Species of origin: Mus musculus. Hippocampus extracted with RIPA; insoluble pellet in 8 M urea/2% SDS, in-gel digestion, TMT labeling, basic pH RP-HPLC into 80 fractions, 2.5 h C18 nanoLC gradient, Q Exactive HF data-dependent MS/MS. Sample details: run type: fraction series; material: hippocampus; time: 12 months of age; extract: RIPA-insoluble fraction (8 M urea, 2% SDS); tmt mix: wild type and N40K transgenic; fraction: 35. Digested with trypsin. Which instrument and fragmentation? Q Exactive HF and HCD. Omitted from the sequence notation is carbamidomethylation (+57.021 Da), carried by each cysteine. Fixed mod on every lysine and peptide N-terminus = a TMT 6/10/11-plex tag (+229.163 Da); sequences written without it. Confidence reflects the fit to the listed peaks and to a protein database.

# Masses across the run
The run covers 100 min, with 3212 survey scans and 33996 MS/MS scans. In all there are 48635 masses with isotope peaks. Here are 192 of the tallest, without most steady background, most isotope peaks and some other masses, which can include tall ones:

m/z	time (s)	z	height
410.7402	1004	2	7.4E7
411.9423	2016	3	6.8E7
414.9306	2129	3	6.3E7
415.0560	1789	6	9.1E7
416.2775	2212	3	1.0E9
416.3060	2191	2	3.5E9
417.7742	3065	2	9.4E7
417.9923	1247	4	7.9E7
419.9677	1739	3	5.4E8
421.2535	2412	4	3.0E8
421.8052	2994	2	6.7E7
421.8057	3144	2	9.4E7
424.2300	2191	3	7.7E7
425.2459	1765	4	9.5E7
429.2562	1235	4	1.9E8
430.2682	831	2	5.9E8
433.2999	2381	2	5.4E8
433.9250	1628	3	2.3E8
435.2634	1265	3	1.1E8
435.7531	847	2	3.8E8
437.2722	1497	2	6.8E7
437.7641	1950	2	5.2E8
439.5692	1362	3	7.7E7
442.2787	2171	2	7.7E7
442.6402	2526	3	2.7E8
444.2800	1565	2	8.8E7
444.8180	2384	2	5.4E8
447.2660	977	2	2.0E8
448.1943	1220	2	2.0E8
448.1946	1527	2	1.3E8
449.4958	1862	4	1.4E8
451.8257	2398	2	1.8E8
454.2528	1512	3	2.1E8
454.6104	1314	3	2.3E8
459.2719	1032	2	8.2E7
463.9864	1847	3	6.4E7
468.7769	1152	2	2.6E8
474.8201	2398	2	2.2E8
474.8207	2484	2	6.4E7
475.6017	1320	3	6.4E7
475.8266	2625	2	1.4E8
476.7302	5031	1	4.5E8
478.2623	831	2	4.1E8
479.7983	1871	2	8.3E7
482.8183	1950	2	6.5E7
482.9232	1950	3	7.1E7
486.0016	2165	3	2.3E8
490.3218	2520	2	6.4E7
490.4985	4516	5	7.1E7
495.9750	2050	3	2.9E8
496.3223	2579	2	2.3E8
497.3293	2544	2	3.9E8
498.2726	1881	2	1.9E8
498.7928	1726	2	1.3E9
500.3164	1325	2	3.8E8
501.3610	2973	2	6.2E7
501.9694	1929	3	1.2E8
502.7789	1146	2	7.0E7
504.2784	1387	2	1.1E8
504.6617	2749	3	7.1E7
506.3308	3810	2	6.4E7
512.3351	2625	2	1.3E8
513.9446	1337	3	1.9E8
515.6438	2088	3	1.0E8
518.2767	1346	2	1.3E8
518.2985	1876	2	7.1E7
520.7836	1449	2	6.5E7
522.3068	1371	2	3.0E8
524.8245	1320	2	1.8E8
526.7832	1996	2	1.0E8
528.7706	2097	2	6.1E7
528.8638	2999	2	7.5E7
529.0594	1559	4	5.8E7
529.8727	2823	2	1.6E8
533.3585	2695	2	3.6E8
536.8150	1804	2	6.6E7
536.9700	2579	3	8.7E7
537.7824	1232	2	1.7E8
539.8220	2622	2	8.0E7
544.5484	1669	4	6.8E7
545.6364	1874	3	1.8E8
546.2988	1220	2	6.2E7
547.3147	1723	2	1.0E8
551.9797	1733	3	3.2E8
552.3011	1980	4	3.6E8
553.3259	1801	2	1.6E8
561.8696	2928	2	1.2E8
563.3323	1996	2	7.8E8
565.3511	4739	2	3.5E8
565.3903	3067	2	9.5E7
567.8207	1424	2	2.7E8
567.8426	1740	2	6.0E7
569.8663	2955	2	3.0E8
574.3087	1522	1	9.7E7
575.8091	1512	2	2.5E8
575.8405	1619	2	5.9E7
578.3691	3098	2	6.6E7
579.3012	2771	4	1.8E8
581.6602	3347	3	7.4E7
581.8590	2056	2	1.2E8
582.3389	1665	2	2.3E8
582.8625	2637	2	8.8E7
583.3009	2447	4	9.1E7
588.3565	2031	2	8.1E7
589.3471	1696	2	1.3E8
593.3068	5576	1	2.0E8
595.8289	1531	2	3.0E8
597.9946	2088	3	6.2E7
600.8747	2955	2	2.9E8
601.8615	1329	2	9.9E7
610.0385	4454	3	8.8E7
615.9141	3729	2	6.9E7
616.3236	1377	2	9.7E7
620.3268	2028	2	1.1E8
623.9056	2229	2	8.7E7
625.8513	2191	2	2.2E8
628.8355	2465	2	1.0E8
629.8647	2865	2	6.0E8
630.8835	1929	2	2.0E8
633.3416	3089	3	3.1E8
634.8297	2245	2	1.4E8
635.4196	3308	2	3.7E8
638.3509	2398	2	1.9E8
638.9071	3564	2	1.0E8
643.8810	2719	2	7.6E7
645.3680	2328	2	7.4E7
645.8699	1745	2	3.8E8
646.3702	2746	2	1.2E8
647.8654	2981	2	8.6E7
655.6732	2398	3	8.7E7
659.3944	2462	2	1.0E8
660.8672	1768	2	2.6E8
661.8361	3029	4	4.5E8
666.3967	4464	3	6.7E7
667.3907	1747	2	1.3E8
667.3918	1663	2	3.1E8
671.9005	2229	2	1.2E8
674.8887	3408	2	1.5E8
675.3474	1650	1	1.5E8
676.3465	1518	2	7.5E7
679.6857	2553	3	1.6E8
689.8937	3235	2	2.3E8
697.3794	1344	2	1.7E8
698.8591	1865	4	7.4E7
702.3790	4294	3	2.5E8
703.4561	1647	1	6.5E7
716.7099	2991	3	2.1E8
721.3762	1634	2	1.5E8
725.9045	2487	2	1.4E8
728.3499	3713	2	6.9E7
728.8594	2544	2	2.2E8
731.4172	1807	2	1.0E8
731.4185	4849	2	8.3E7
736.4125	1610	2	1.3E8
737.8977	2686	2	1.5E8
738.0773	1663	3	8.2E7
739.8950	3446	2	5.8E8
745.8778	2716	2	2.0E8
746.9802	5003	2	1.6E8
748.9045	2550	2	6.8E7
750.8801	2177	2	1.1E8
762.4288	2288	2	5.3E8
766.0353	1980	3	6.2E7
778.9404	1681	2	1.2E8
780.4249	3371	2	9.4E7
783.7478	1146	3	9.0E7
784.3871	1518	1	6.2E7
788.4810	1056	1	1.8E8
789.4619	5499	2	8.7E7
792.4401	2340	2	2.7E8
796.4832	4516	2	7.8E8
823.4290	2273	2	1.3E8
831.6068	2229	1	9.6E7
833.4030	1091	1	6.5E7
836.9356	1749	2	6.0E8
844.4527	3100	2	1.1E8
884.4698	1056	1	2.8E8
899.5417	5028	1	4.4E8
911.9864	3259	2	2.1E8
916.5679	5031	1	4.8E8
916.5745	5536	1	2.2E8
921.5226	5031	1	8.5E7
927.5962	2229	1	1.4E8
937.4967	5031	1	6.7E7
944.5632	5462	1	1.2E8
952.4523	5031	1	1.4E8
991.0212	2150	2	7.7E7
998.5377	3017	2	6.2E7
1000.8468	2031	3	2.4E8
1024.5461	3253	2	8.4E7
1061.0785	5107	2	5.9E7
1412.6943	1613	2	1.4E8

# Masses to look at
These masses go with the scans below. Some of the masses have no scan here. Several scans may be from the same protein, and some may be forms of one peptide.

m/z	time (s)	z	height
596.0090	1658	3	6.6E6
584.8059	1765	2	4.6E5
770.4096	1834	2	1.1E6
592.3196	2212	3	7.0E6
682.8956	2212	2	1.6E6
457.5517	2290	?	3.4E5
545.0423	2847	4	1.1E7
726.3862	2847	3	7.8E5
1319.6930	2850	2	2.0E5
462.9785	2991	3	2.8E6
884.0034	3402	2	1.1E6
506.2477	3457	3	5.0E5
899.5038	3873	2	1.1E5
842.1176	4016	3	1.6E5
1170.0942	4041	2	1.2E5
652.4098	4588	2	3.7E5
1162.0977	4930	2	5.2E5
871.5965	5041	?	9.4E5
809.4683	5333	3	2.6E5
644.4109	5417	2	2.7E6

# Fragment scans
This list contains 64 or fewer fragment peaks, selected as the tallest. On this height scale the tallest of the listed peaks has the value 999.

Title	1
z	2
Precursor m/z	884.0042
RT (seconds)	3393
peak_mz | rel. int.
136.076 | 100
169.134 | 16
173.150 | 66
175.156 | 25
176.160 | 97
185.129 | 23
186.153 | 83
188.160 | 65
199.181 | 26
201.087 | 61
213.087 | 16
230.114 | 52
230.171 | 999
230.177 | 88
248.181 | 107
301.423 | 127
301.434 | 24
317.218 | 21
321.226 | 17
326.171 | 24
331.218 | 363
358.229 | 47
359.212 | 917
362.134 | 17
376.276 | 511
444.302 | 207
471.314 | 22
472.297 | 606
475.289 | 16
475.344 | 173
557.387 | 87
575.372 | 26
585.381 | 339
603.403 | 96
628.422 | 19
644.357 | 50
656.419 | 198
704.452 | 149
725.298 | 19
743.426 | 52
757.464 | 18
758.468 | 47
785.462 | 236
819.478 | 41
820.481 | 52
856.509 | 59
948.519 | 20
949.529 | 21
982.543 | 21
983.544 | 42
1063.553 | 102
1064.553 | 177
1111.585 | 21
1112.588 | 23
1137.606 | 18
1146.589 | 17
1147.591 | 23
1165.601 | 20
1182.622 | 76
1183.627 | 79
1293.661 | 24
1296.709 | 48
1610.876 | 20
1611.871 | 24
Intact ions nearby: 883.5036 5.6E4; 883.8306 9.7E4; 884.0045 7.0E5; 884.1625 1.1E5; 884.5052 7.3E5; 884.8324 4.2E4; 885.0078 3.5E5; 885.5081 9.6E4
Marked peaks: 136.076 (imm(Y)) | 185.129 (IA internal) | 201.087 (AE internal) | 230.114 (TQ internal) | 230.171 (intact tag) | 331.218 (a1) | 359.212 (b1) | 376.276 (y1) | 444.302 (a2) | 472.297 (b2) | 475.344 (y2) | 557.387 (a3) | 585.381 (b3) | 603.403 (y3) | 628.422 (a4) | 656.419 (b4) | 704.452 (y4) | 757.464 (a5) | 785.462 (b5) | 819.478 (y5) | 948.519 (b6) | 949.529 (b6 iso1) | 982.543 (y6) | 1063.553 (b7) | 1111.585 (y7) | 1112.588 (y7 iso1) | 1146.589 (b8-H2O) | 1147.591 (b8-H2O iso1) | 1165.601 (y8-NH3) | 1182.622 (y8) | 1183.627 (y8 iso1)
Call: EIIAEYDTQVK
Probability: 0.99
Not ruled out: none found

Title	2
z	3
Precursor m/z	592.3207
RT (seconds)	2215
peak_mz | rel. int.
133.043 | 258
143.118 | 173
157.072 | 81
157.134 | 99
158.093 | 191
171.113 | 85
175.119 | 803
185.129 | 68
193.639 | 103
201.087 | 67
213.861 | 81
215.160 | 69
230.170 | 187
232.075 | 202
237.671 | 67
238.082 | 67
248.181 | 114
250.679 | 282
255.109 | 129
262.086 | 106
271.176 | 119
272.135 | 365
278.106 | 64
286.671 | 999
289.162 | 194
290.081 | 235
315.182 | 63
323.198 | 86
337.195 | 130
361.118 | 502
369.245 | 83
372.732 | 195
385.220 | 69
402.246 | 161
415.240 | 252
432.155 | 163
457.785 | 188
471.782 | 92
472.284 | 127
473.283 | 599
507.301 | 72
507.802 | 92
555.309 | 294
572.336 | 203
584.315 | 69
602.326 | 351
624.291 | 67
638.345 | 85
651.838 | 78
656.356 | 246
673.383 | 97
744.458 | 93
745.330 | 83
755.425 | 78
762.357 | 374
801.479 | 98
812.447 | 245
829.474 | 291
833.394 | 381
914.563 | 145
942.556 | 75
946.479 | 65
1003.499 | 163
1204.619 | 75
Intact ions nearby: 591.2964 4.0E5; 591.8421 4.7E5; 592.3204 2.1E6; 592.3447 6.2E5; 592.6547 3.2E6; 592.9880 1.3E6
Marked peaks: 133.043 (imm(C(cam))) | 143.118 (GL-CO internal) | 157.134 (LA-CO internal) | 158.093 (y1-NH3) | 171.113 (GL internal) | 175.119 (y1) | 185.129 (LA internal) | 193.639 (b1^2) | 201.087 (EA internal) | 230.170 (intact tag) | 232.075 (AC internal) | 262.086 (CE-CO internal) | 272.135 (y2-NH3) | 286.671 (b3^2) | 289.162 (y2) | 290.081 (CE internal) | 337.195 (b4^2) | 361.118 (ACE internal) | 385.220 (y3-NH3) | 402.246 (y3) | 415.240 (b6^2) | 432.155 (ACEA internal) | 471.782 (b7^2) | 473.283 (y4) | 507.301 (b8^2) | 507.802 (b8^2 iso1) | 555.309 (b3-NH3) | 572.336 (b3) | 584.315 (y5-H2O) | 602.326 (y5) | 651.838 (b10^2) | 656.356 (b4-NH3) | 673.383 (b4) | 745.330 (y6-NH3) | 755.425 (b5-NH3) | 762.357 (y6) | 801.479 (a6) | 812.447 (b6-NH3) | 829.474 (b6) | 833.394 (y7) | 914.563 (a7) | 942.556 (b7) | 946.479 (y8) | 1003.499 (y9)
Call: RADTVGLACEAINR
Probability: 0.99
Not ruled out: none found

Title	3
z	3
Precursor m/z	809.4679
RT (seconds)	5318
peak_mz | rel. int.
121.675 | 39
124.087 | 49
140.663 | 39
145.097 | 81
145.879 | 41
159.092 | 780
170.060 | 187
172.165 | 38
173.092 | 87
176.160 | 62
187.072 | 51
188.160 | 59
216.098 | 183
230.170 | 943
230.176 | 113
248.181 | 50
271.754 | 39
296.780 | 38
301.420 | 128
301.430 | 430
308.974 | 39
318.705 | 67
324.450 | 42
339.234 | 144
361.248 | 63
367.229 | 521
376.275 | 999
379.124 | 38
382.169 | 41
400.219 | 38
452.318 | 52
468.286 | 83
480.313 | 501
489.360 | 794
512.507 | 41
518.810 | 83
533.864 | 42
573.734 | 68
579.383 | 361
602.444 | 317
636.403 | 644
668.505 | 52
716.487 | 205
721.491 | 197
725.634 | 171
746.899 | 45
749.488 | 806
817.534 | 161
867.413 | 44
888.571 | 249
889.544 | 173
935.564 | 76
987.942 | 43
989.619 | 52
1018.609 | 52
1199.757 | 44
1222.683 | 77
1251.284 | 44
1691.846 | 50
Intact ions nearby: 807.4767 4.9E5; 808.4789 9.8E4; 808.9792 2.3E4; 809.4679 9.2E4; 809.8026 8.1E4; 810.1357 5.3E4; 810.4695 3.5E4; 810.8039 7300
Marked peaks: 145.097 (TA-CO internal) | 159.092 (imm(W)) | 173.092 (TA internal) | 187.072 (AD internal) | 216.098 (NT internal) | 230.170 (intact tag) | 318.705 (b4^2) | 339.234 (a1) | 367.229 (b1) | 376.275 (y1) | 400.219 (ATNL internal) | 452.318 (a2) | 468.286 (b6^2) | 480.313 (b2) | 489.360 (y2) | 518.810 (b7^2) | 579.383 (b3) | 602.444 (y3) | 636.403 (b4) | 716.487 (y4) | 721.491 (a5) | 749.488 (b5) | 817.534 (y5) | 888.571 (y6) | 935.564 (b6) | 989.619 (y7) | 1018.609 (b7-H2O) | 1222.683 (b9)
Call: HLVGLWTADNTTATNLLK
Probability: 0.99
Not ruled out: none found

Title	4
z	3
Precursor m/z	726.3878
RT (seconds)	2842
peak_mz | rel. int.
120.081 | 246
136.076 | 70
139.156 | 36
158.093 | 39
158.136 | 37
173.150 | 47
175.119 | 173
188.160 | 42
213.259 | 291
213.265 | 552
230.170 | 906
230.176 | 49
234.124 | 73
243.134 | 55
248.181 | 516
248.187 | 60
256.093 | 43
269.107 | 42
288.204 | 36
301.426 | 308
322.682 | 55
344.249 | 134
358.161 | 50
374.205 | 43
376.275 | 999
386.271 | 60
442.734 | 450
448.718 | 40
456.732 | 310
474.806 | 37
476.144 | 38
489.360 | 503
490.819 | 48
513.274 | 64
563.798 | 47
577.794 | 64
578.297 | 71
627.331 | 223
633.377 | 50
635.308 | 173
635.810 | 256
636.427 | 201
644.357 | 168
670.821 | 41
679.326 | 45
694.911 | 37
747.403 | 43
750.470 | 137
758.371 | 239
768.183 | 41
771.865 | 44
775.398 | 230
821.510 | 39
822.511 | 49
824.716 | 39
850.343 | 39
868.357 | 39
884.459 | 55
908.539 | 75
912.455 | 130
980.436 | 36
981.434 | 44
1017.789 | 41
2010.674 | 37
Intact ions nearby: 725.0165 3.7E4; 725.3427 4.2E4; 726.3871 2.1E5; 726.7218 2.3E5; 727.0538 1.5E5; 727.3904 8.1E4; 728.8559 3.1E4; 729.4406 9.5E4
Marked peaks: 120.081 (imm(F)) | 230.170 (intact tag) | 243.134 (LE internal) | 269.107 (MH internal) | 322.682 (b3^2) | 358.161 (LED internal) | 376.275 (y1) | 386.271 (b1) | 456.732 (b5^2) | 489.360 (y2) | 513.274 (b6^2) | 577.794 (b7^2) | 578.297 (b7^2 iso1) | 627.331 (b3-NH3) | 635.308 (b8^2) | 635.810 (b8^2 iso1) | 636.427 (y3) | 644.357 (b3) | 747.403 (a4) | 750.470 (y4) | 758.371 (b4-NH3) | 775.398 (b4) | 821.510 (y5) | 884.459 (a5) | 908.539 (y6) | 912.455 (b5)
Call: REEMHLEDSANFIK
Probability: 0.99
Not ruled out: none found

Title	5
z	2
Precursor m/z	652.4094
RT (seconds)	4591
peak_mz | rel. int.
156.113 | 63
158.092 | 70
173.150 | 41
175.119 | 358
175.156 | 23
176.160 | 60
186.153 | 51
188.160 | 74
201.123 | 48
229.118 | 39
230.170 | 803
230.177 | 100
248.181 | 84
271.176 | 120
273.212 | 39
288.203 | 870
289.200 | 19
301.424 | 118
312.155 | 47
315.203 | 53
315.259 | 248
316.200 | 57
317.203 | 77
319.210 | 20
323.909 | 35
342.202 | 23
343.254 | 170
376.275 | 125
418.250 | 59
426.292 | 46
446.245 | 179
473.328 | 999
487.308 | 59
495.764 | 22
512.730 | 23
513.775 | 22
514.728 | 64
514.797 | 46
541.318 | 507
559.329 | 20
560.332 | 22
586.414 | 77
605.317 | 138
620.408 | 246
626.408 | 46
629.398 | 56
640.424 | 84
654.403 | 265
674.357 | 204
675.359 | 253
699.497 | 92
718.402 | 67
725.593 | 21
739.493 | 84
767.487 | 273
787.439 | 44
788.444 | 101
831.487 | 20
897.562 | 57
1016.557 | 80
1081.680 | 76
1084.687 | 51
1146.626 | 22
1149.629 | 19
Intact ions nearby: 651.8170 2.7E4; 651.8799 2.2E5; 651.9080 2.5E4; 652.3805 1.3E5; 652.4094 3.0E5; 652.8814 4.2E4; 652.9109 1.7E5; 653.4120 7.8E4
Marked peaks: 230.170 (intact tag) | 315.259 (a1) | 342.202 (DLL internal) | 343.254 (b1) | 376.275 (y1) | 426.292 (b2-CH4SO) | 473.328 (y2) | 541.318 (b3-CH4SO) | 586.414 (y3) | 605.317 (b3) | 620.408 (precursor-CH4SO^2) | 654.403 (b4-CH4SO) | 699.497 (y4) | 718.402 (b4) | 767.487 (b5-CH4SO) | 831.487 (b5) | 897.562 (y6-CH4SO)
Call: LM(+15.99)DLLPK
Probability: 0.99
Not ruled out: none found
Apparently also in the isolation window: SELDLLDIR, 2+, precursor 651.88. Ions: 175.119 (y1) | 288.203 (y2) | 446.245 (b2) | 559.329 (b3) | 629.398 (y5) | 674.357 (b4) | 787.439 (b5)

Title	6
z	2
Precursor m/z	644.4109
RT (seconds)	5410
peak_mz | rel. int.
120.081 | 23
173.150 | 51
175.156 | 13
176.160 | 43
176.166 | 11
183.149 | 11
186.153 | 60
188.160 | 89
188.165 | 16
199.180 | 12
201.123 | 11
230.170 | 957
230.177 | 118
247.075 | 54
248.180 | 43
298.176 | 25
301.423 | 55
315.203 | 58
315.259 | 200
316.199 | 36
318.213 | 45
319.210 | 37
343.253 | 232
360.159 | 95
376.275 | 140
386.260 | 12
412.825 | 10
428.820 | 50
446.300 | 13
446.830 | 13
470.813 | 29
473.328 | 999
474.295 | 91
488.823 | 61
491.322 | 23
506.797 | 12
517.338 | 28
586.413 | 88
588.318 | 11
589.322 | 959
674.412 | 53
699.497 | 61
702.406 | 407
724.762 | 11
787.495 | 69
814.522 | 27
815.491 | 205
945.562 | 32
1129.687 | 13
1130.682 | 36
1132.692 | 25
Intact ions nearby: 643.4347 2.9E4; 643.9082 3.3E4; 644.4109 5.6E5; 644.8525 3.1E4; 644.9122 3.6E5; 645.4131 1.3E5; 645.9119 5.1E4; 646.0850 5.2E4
Against scan 5, the neutral mass is about 16.00 Da lighter. Shared peaks include that scan's b1, y1, y2, y3 and y4. Shifted by that mass: scan 5's b3 to 589.322, b4 to 702.406, b5 to 815.491.
Marked peaks: 230.170 (intact tag) | 247.075 (MD internal) | 315.259 (a1) | 343.253 (b1) | 360.159 (MDL internal) | 376.275 (y1) | 446.300 (a2) | 473.328 (y2) | 474.295 (b2) | 586.413 (y3) | 589.322 (b3) | 674.412 (a4) | 699.497 (y4) | 702.406 (b4) | 787.495 (a5) | 814.522 (y5) | 815.491 (b5) | 945.562 (y6)
Call: LMDLLPK
Probability: 0.99
Not ruled out: none found

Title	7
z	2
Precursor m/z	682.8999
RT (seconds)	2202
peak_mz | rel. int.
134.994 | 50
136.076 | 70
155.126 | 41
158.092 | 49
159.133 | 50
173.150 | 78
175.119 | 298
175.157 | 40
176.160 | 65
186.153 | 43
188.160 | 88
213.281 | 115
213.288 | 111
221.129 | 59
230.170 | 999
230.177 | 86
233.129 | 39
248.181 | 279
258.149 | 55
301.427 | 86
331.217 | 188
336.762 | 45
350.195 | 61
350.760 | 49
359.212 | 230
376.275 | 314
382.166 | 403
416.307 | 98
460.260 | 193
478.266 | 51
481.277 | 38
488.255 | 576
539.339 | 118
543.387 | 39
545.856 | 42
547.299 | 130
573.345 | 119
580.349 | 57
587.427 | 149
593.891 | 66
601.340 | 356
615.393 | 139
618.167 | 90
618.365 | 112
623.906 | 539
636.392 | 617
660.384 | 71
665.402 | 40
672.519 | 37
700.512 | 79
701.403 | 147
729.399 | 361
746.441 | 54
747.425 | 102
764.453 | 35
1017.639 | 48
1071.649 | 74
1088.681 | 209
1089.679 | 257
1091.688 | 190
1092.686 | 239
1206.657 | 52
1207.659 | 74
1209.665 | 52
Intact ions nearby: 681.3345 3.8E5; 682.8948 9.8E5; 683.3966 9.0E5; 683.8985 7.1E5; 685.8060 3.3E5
Marked peaks: 136.076 (imm(Y)) | 230.170 (intact tag) | 331.217 (a1) | 359.212 (b1) | 376.275 (y1) | 460.260 (a2) | 488.255 (b2) | 539.339 (y2) | 573.345 (a3) | 601.340 (b3) | 636.392 (y3) | 701.403 (a4) | 729.399 (b4) | 746.441 (y4-H2O) | 747.425 (y4-NH3) | 764.453 (y4)
Call: EELQPYK
Probability: 0.99
Not ruled out: none found

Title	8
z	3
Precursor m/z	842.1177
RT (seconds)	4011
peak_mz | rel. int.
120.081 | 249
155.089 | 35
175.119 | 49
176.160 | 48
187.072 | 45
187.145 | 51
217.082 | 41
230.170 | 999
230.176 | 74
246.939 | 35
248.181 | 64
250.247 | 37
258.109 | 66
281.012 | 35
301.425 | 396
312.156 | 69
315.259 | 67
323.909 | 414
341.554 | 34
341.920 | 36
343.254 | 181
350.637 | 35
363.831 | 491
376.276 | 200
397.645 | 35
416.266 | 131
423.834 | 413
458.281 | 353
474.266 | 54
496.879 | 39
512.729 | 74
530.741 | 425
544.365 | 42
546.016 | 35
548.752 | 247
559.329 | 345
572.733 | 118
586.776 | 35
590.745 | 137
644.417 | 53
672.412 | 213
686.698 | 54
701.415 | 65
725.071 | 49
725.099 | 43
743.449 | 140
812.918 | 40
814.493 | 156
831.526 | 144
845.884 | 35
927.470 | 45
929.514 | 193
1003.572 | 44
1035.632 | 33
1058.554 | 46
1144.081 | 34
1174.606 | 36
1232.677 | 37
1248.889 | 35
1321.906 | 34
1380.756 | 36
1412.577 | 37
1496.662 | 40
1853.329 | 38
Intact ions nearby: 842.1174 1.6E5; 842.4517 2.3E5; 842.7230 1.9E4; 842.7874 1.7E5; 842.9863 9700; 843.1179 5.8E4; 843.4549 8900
Marked peaks: 120.081 (imm(F)) | 230.170 (intact tag) | 258.109 (AAD internal) | 315.259 (a1) | 343.254 (b1) | 376.276 (y1) | 416.266 (y5^2) | 458.281 (b2) | 559.329 (b3) | 644.417 (a4) | 672.412 (b4) | 701.415 (y4-NH3) | 743.449 (b5) | 814.493 (b6) | 831.526 (y5) | 929.514 (b7) | 1003.572 (y7) | 1058.554 (b8) | 1232.677 (y9)
Call: IDTIAADESFTQGDLGERK
Probability: 0.99
Not ruled out: none found

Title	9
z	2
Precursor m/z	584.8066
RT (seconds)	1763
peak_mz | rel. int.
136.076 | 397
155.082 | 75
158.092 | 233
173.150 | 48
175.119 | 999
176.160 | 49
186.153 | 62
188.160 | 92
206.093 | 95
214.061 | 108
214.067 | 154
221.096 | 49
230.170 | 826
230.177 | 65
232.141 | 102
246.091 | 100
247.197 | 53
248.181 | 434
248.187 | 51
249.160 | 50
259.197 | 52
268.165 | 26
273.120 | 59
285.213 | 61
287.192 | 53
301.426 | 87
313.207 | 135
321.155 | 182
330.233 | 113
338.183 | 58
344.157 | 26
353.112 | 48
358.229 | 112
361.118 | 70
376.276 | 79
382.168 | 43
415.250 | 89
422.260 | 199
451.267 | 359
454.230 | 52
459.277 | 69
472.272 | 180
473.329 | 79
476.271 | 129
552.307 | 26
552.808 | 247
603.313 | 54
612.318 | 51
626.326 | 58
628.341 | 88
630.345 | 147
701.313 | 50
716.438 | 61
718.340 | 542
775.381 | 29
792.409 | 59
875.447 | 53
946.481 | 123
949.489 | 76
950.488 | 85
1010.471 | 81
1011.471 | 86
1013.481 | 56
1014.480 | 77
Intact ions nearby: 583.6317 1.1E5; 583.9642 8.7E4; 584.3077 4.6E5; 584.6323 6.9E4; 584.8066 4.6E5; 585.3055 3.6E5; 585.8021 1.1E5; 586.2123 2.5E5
Marked peaks: 136.076 (imm(Y)) | 158.092 (y1-NH3) | 175.119 (y1) | 230.170 (intact tag) | 321.155 (y2-NH3) | 330.233 (a1) | 338.183 (y2) | 358.229 (b1) | 361.118 (NMD internal) | 451.267 (y3) | 472.272 (b2) | 603.313 (b3) | 701.313 (b4-NH3) | 718.340 (b4)
Call: QNMDIYR
Probability: 0.99
Not ruled out: none found

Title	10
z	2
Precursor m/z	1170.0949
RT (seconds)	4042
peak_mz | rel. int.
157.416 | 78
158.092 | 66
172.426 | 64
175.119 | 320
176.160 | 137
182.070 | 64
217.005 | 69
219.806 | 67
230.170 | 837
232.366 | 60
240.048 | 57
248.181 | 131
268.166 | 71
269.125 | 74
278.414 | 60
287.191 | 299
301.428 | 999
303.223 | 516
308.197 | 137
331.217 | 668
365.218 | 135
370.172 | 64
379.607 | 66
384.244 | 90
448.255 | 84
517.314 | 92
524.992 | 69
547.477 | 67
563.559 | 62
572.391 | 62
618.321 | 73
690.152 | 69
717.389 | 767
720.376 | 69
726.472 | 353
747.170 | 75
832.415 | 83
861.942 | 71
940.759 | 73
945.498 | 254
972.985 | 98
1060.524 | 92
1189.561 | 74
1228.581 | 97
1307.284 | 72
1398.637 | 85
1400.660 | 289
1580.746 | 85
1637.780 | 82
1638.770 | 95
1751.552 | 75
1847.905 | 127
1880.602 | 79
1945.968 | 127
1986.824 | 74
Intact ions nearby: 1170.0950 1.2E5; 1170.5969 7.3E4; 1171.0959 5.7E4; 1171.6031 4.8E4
Marked peaks: 158.092 (y1-NH3) | 175.119 (y1) | 230.170 (intact tag) | 268.166 (PLG internal) | 303.223 (a1) | 308.197 (PPL internal) | 331.217 (b1) | 365.218 (PPLG internal) | 618.321 (y5) | 717.389 (y6) | 832.415 (y7) | 945.498 (y8) | 1060.524 (y9) | 1189.561 (y10) | 1400.660 (y12) | 1580.746 (y14-CH4SO) | 1637.780 (y15-CH4SO) | 1638.770 (y15-CH4SO iso1) | 1847.905 (y17-CH4SO)
Call: TPPLGPM(+15.99)PNEDIDVSNLER
Probability: 0.99
Not ruled out: none found

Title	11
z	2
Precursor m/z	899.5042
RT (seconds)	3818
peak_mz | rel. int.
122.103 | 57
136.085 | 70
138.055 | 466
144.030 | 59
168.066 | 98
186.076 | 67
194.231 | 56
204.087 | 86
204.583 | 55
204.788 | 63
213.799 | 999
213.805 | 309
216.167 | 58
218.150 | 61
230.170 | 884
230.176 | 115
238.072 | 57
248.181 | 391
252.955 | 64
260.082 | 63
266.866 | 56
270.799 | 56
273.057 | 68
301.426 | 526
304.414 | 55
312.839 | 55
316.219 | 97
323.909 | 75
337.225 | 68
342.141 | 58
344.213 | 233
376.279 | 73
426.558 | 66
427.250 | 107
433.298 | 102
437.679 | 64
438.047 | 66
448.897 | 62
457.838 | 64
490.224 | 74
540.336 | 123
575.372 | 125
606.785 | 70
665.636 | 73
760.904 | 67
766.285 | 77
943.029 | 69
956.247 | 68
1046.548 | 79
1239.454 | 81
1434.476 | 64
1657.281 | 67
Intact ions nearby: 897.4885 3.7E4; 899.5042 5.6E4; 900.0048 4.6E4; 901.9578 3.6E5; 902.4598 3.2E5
Marked peaks: nothing assigned
Call: no confident match

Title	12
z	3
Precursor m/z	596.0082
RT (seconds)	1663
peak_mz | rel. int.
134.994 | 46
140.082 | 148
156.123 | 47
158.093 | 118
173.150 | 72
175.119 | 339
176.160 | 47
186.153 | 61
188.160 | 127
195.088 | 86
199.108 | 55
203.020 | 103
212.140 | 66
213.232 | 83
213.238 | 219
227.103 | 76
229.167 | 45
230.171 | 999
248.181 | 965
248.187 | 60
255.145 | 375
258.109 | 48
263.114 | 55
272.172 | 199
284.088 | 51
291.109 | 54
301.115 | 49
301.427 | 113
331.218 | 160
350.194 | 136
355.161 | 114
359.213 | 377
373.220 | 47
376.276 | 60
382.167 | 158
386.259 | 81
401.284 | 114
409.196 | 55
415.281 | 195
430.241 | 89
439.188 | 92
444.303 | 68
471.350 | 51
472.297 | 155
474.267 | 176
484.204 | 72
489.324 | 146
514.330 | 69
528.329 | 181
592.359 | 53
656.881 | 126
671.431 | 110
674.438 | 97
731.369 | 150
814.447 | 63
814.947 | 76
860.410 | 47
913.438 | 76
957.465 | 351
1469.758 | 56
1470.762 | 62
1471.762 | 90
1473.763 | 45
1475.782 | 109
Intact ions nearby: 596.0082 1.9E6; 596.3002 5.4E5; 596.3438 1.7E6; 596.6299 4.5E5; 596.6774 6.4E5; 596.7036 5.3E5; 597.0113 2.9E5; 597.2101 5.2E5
Marked peaks: 158.093 (y1-NH3) | 175.119 (y1) | 230.171 (intact tag) | 255.145 (y2-NH3) | 272.172 (y2) | 331.218 (a1) | 355.161 (PEQ internal) | 359.213 (b1) | 373.220 (y3) | 415.281 (b3^2) | 444.303 (a2) | 472.297 (b2) | 474.267 (y4) | 484.204 (PEQE internal) | 528.329 (b5^2) | 592.359 (b6^2) | 656.881 (b7^2) | 731.369 (y6) | 860.410 (y7) | 957.465 (y8)
Call: ELKPEQETTPR
Probability: 0.99
Not ruled out: none found

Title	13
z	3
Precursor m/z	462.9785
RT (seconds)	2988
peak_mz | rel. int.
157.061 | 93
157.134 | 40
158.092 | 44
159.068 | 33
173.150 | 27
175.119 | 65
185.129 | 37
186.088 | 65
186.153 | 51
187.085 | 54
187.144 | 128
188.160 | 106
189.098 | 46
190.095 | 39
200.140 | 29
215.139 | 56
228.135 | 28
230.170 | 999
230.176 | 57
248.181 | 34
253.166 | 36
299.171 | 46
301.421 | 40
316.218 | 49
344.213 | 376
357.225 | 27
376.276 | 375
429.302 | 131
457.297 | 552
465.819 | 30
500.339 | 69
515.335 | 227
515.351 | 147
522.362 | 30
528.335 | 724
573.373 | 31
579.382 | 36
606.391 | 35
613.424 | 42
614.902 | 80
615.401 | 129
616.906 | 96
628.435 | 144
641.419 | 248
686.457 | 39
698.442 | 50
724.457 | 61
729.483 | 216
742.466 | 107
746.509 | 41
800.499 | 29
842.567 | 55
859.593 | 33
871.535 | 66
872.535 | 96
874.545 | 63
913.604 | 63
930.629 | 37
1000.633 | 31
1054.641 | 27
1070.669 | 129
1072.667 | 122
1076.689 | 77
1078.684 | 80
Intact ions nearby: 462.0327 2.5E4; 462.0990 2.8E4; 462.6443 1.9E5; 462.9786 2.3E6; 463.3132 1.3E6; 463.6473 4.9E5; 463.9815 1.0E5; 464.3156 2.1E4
Marked peaks: 157.134 (LA-CO internal) | 185.129 (LA internal) | 187.144 (IT-CO internal) | 215.139 (IT internal) | 230.170 (intact tag) | 316.218 (a1) | 344.213 (b1) | 376.276 (y1) | 429.302 (a2) | 457.297 (b2) | 465.819 (y6^2) | 500.339 (a3) | 515.351 (y2-NH3) | 522.362 (y7^2) | 528.335 (b3) | 613.424 (a4) | 628.435 (y3-NH3) | 641.419 (b4) | 724.457 (b5-H2O) | 729.483 (y4-NH3) | 742.466 (b5) | 746.509 (y4) | 842.567 (y5-NH3) | 859.593 (y5) | 913.604 (y6-NH3) | 930.629 (y6)
Call: NLAITLRK
Probability: 0.99
Not ruled out: none found

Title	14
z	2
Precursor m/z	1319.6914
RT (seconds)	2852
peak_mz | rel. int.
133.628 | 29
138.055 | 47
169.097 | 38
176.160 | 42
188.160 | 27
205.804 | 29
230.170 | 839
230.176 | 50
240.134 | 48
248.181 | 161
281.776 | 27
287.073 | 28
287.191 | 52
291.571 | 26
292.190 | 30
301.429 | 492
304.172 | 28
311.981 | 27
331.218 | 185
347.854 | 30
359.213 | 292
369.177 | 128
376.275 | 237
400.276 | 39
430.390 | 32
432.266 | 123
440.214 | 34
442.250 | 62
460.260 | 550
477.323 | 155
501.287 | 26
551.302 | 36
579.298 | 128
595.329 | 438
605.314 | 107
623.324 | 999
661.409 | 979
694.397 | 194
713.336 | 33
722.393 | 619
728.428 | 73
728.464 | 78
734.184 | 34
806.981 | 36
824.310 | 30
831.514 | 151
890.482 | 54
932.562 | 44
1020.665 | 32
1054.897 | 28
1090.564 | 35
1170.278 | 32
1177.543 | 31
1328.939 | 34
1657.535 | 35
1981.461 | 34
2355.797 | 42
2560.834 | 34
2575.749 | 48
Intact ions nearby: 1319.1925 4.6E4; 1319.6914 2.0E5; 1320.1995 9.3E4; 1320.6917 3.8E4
Marked peaks: 169.097 (PA internal) | 230.170 (intact tag) | 240.134 (PAA internal) | 331.218 (a1) | 359.213 (b1) | 369.177 (PAAE internal) | 376.275 (y1) | 432.266 (a2) | 440.214 (PAAEA internal) | 442.250 (b2-H2O) | 460.260 (b2) | 477.323 (y2) | 595.329 (a3) | 605.314 (b3-H2O) | 623.324 (b3) | 661.409 (y4) | 694.397 (a4) | 722.393 (b4) | 831.514 (y6) | 890.482 (b6) | 932.562 (y7) | 1090.564 (b8)
Call: ETYVPAAEASSNQQTGLPSTK with an M+1 precursor
Probability: 0.60
Not ruled out: ETYVPAAEASSN(+0.98)QQTGLPSTK (prob. 0.20); ETYVPAAEASSNQQ(+0.98)TGLPSTK (prob. 0.10); ETYVPAAEASSNQ(+0.98)QTGLPSTK (prob. 0.10)

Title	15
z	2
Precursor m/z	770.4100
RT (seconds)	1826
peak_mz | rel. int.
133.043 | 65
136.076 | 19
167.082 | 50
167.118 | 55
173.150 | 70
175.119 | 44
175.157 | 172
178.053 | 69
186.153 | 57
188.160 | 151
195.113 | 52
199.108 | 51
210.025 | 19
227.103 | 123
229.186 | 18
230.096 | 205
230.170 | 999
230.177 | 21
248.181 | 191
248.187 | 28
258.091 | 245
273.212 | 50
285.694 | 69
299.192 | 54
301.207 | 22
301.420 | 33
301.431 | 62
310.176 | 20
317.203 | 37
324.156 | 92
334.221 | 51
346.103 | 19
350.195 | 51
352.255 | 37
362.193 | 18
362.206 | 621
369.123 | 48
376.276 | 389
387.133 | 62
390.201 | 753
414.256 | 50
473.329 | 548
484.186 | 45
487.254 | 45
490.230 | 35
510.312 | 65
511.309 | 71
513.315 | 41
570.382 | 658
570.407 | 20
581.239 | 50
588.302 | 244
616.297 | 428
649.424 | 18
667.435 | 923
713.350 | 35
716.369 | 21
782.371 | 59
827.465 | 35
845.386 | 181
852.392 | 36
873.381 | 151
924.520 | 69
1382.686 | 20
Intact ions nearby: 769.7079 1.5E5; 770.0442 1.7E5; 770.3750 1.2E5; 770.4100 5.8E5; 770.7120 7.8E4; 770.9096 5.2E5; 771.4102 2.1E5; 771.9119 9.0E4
Marked peaks: 133.043 (imm(C(cam))) | 167.118 (PP-CO internal) | 195.113 (PP internal) | 199.108 (PE-CO internal) | 227.103 (PE internal) | 230.096 (PC-CO internal) | 230.170 (intact tag) | 258.091 (PC internal) | 324.156 (PEP internal) | 334.221 (y4^2) | 362.206 (a1) | 369.123 (EPC-H2O internal) | 376.276 (y1) | 387.133 (EPC internal) | 390.201 (b1) | 473.329 (y2) | 484.186 (PEPC internal) | 487.254 (b2) | 570.382 (y3) | 581.239 (PEPCP internal) | 588.302 (a3) | 616.297 (b3) | 649.424 (y4-H2O) | 667.435 (y4) | 713.350 (b4) | 827.465 (y5) | 845.386 (a5) | 873.381 (b5) | 924.520 (y6)
Call: CPEPCPPPK
Probability: 0.99
Not ruled out: none found

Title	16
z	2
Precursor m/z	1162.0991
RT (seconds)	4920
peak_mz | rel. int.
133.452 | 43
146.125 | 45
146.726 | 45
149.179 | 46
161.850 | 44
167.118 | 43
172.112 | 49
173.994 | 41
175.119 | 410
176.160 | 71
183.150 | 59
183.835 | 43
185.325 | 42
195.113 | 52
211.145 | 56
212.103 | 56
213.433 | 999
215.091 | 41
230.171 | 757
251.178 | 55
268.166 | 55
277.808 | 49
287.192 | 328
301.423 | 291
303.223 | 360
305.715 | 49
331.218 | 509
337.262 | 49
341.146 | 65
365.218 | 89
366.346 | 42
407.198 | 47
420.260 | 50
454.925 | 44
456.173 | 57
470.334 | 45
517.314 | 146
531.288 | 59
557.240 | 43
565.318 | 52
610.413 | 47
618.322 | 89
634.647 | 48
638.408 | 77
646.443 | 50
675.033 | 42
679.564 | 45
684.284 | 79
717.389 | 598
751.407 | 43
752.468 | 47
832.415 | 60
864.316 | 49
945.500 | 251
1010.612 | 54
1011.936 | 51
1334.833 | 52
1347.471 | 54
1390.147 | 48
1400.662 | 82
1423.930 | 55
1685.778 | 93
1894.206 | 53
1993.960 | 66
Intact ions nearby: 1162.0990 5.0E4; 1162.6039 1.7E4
Against scan 10, this peptide measures about 15.99 Da lighter. The peaks in common include that scan's b1, y1, y5, y6, y7, y8 and y12.
Marked peaks: 175.119 (y1) | 230.171 (intact tag) | 268.166 (PLG internal) | 303.223 (a1) | 331.218 (b1) | 341.146 (PNE internal) | 365.218 (PPLG internal) | 456.173 (PNED internal) | 531.288 (y4) | 610.413 (a4) | 618.322 (y5) | 638.408 (b4) | 684.284 (PNEDID internal) | 717.389 (y6) | 832.415 (y7) | 945.500 (y8) | 1400.662 (y12) | 1685.778 (y15)
Call: TPPLGPMPNEDIDVSNLER
Probability: 0.99
Not ruled out: none found

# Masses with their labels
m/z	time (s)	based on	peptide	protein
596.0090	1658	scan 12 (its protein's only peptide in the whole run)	ELKPEQETTPR	Epb41l1 (rests on one peptide)
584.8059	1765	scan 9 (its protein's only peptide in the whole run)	QNMDIYR	Rbm5 (rests on one peptide)
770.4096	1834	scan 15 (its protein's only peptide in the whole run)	CPEPCPPPK	Sprr2f (or a close relative) (rests on one peptide)
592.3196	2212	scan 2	RADTVGLACEAINR	Dnajc13
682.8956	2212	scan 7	EELQPYK	Dnajc13
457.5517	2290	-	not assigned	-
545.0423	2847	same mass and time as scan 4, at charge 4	REEMHLEDSANFIK	Atp2a2
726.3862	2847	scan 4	REEMHLEDSANFIK	Atp2a2
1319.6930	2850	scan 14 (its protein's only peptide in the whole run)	ETYVPAAEASSNQQTGLPSTK with an M+1 precursor (uncertain)	Rbm5 (rests on one peptide)
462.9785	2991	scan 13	NLAITLRK	Fmnl2 (or a close relative)
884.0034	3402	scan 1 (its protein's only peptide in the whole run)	EIIAEYDTQVK	Srgap2 (rests on one peptide)
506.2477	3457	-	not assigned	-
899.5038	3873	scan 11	not assigned	-
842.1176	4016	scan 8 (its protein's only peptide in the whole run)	IDTIAADESFTQGDLGERK	Epha7 (or a close relative) (rests on one peptide)
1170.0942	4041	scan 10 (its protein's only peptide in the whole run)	TPPLGPM(+15.99)PNEDIDVSNLER	Mrpl38 (rests on one peptide)
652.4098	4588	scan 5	LM(+15.99)DLLPK	Cpsf6
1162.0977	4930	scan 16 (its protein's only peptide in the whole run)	TPPLGPMPNEDIDVSNLER	Mrpl38 (rests on one peptide)
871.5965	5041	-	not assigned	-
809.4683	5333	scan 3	HLVGLWTADNTTATNLLK	Dnajc13
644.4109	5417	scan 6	LMDLLPK	Cpsf6

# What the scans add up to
- Scans 2, 3 and 7: 3 peptides of DnaJ heat shock protein family (Hsp40) member C13 (Dnajc13, D4AFX7). These scans cover residues 636-653, 1390-1396 and 2107-2120 of its 2248 residues.
- Scans 9 and 14: 2 peptides of RNA-binding protein 5 (Rbm5, Q91YE7). These scans cover residues 503-523 and 674-680 of its 815 residues.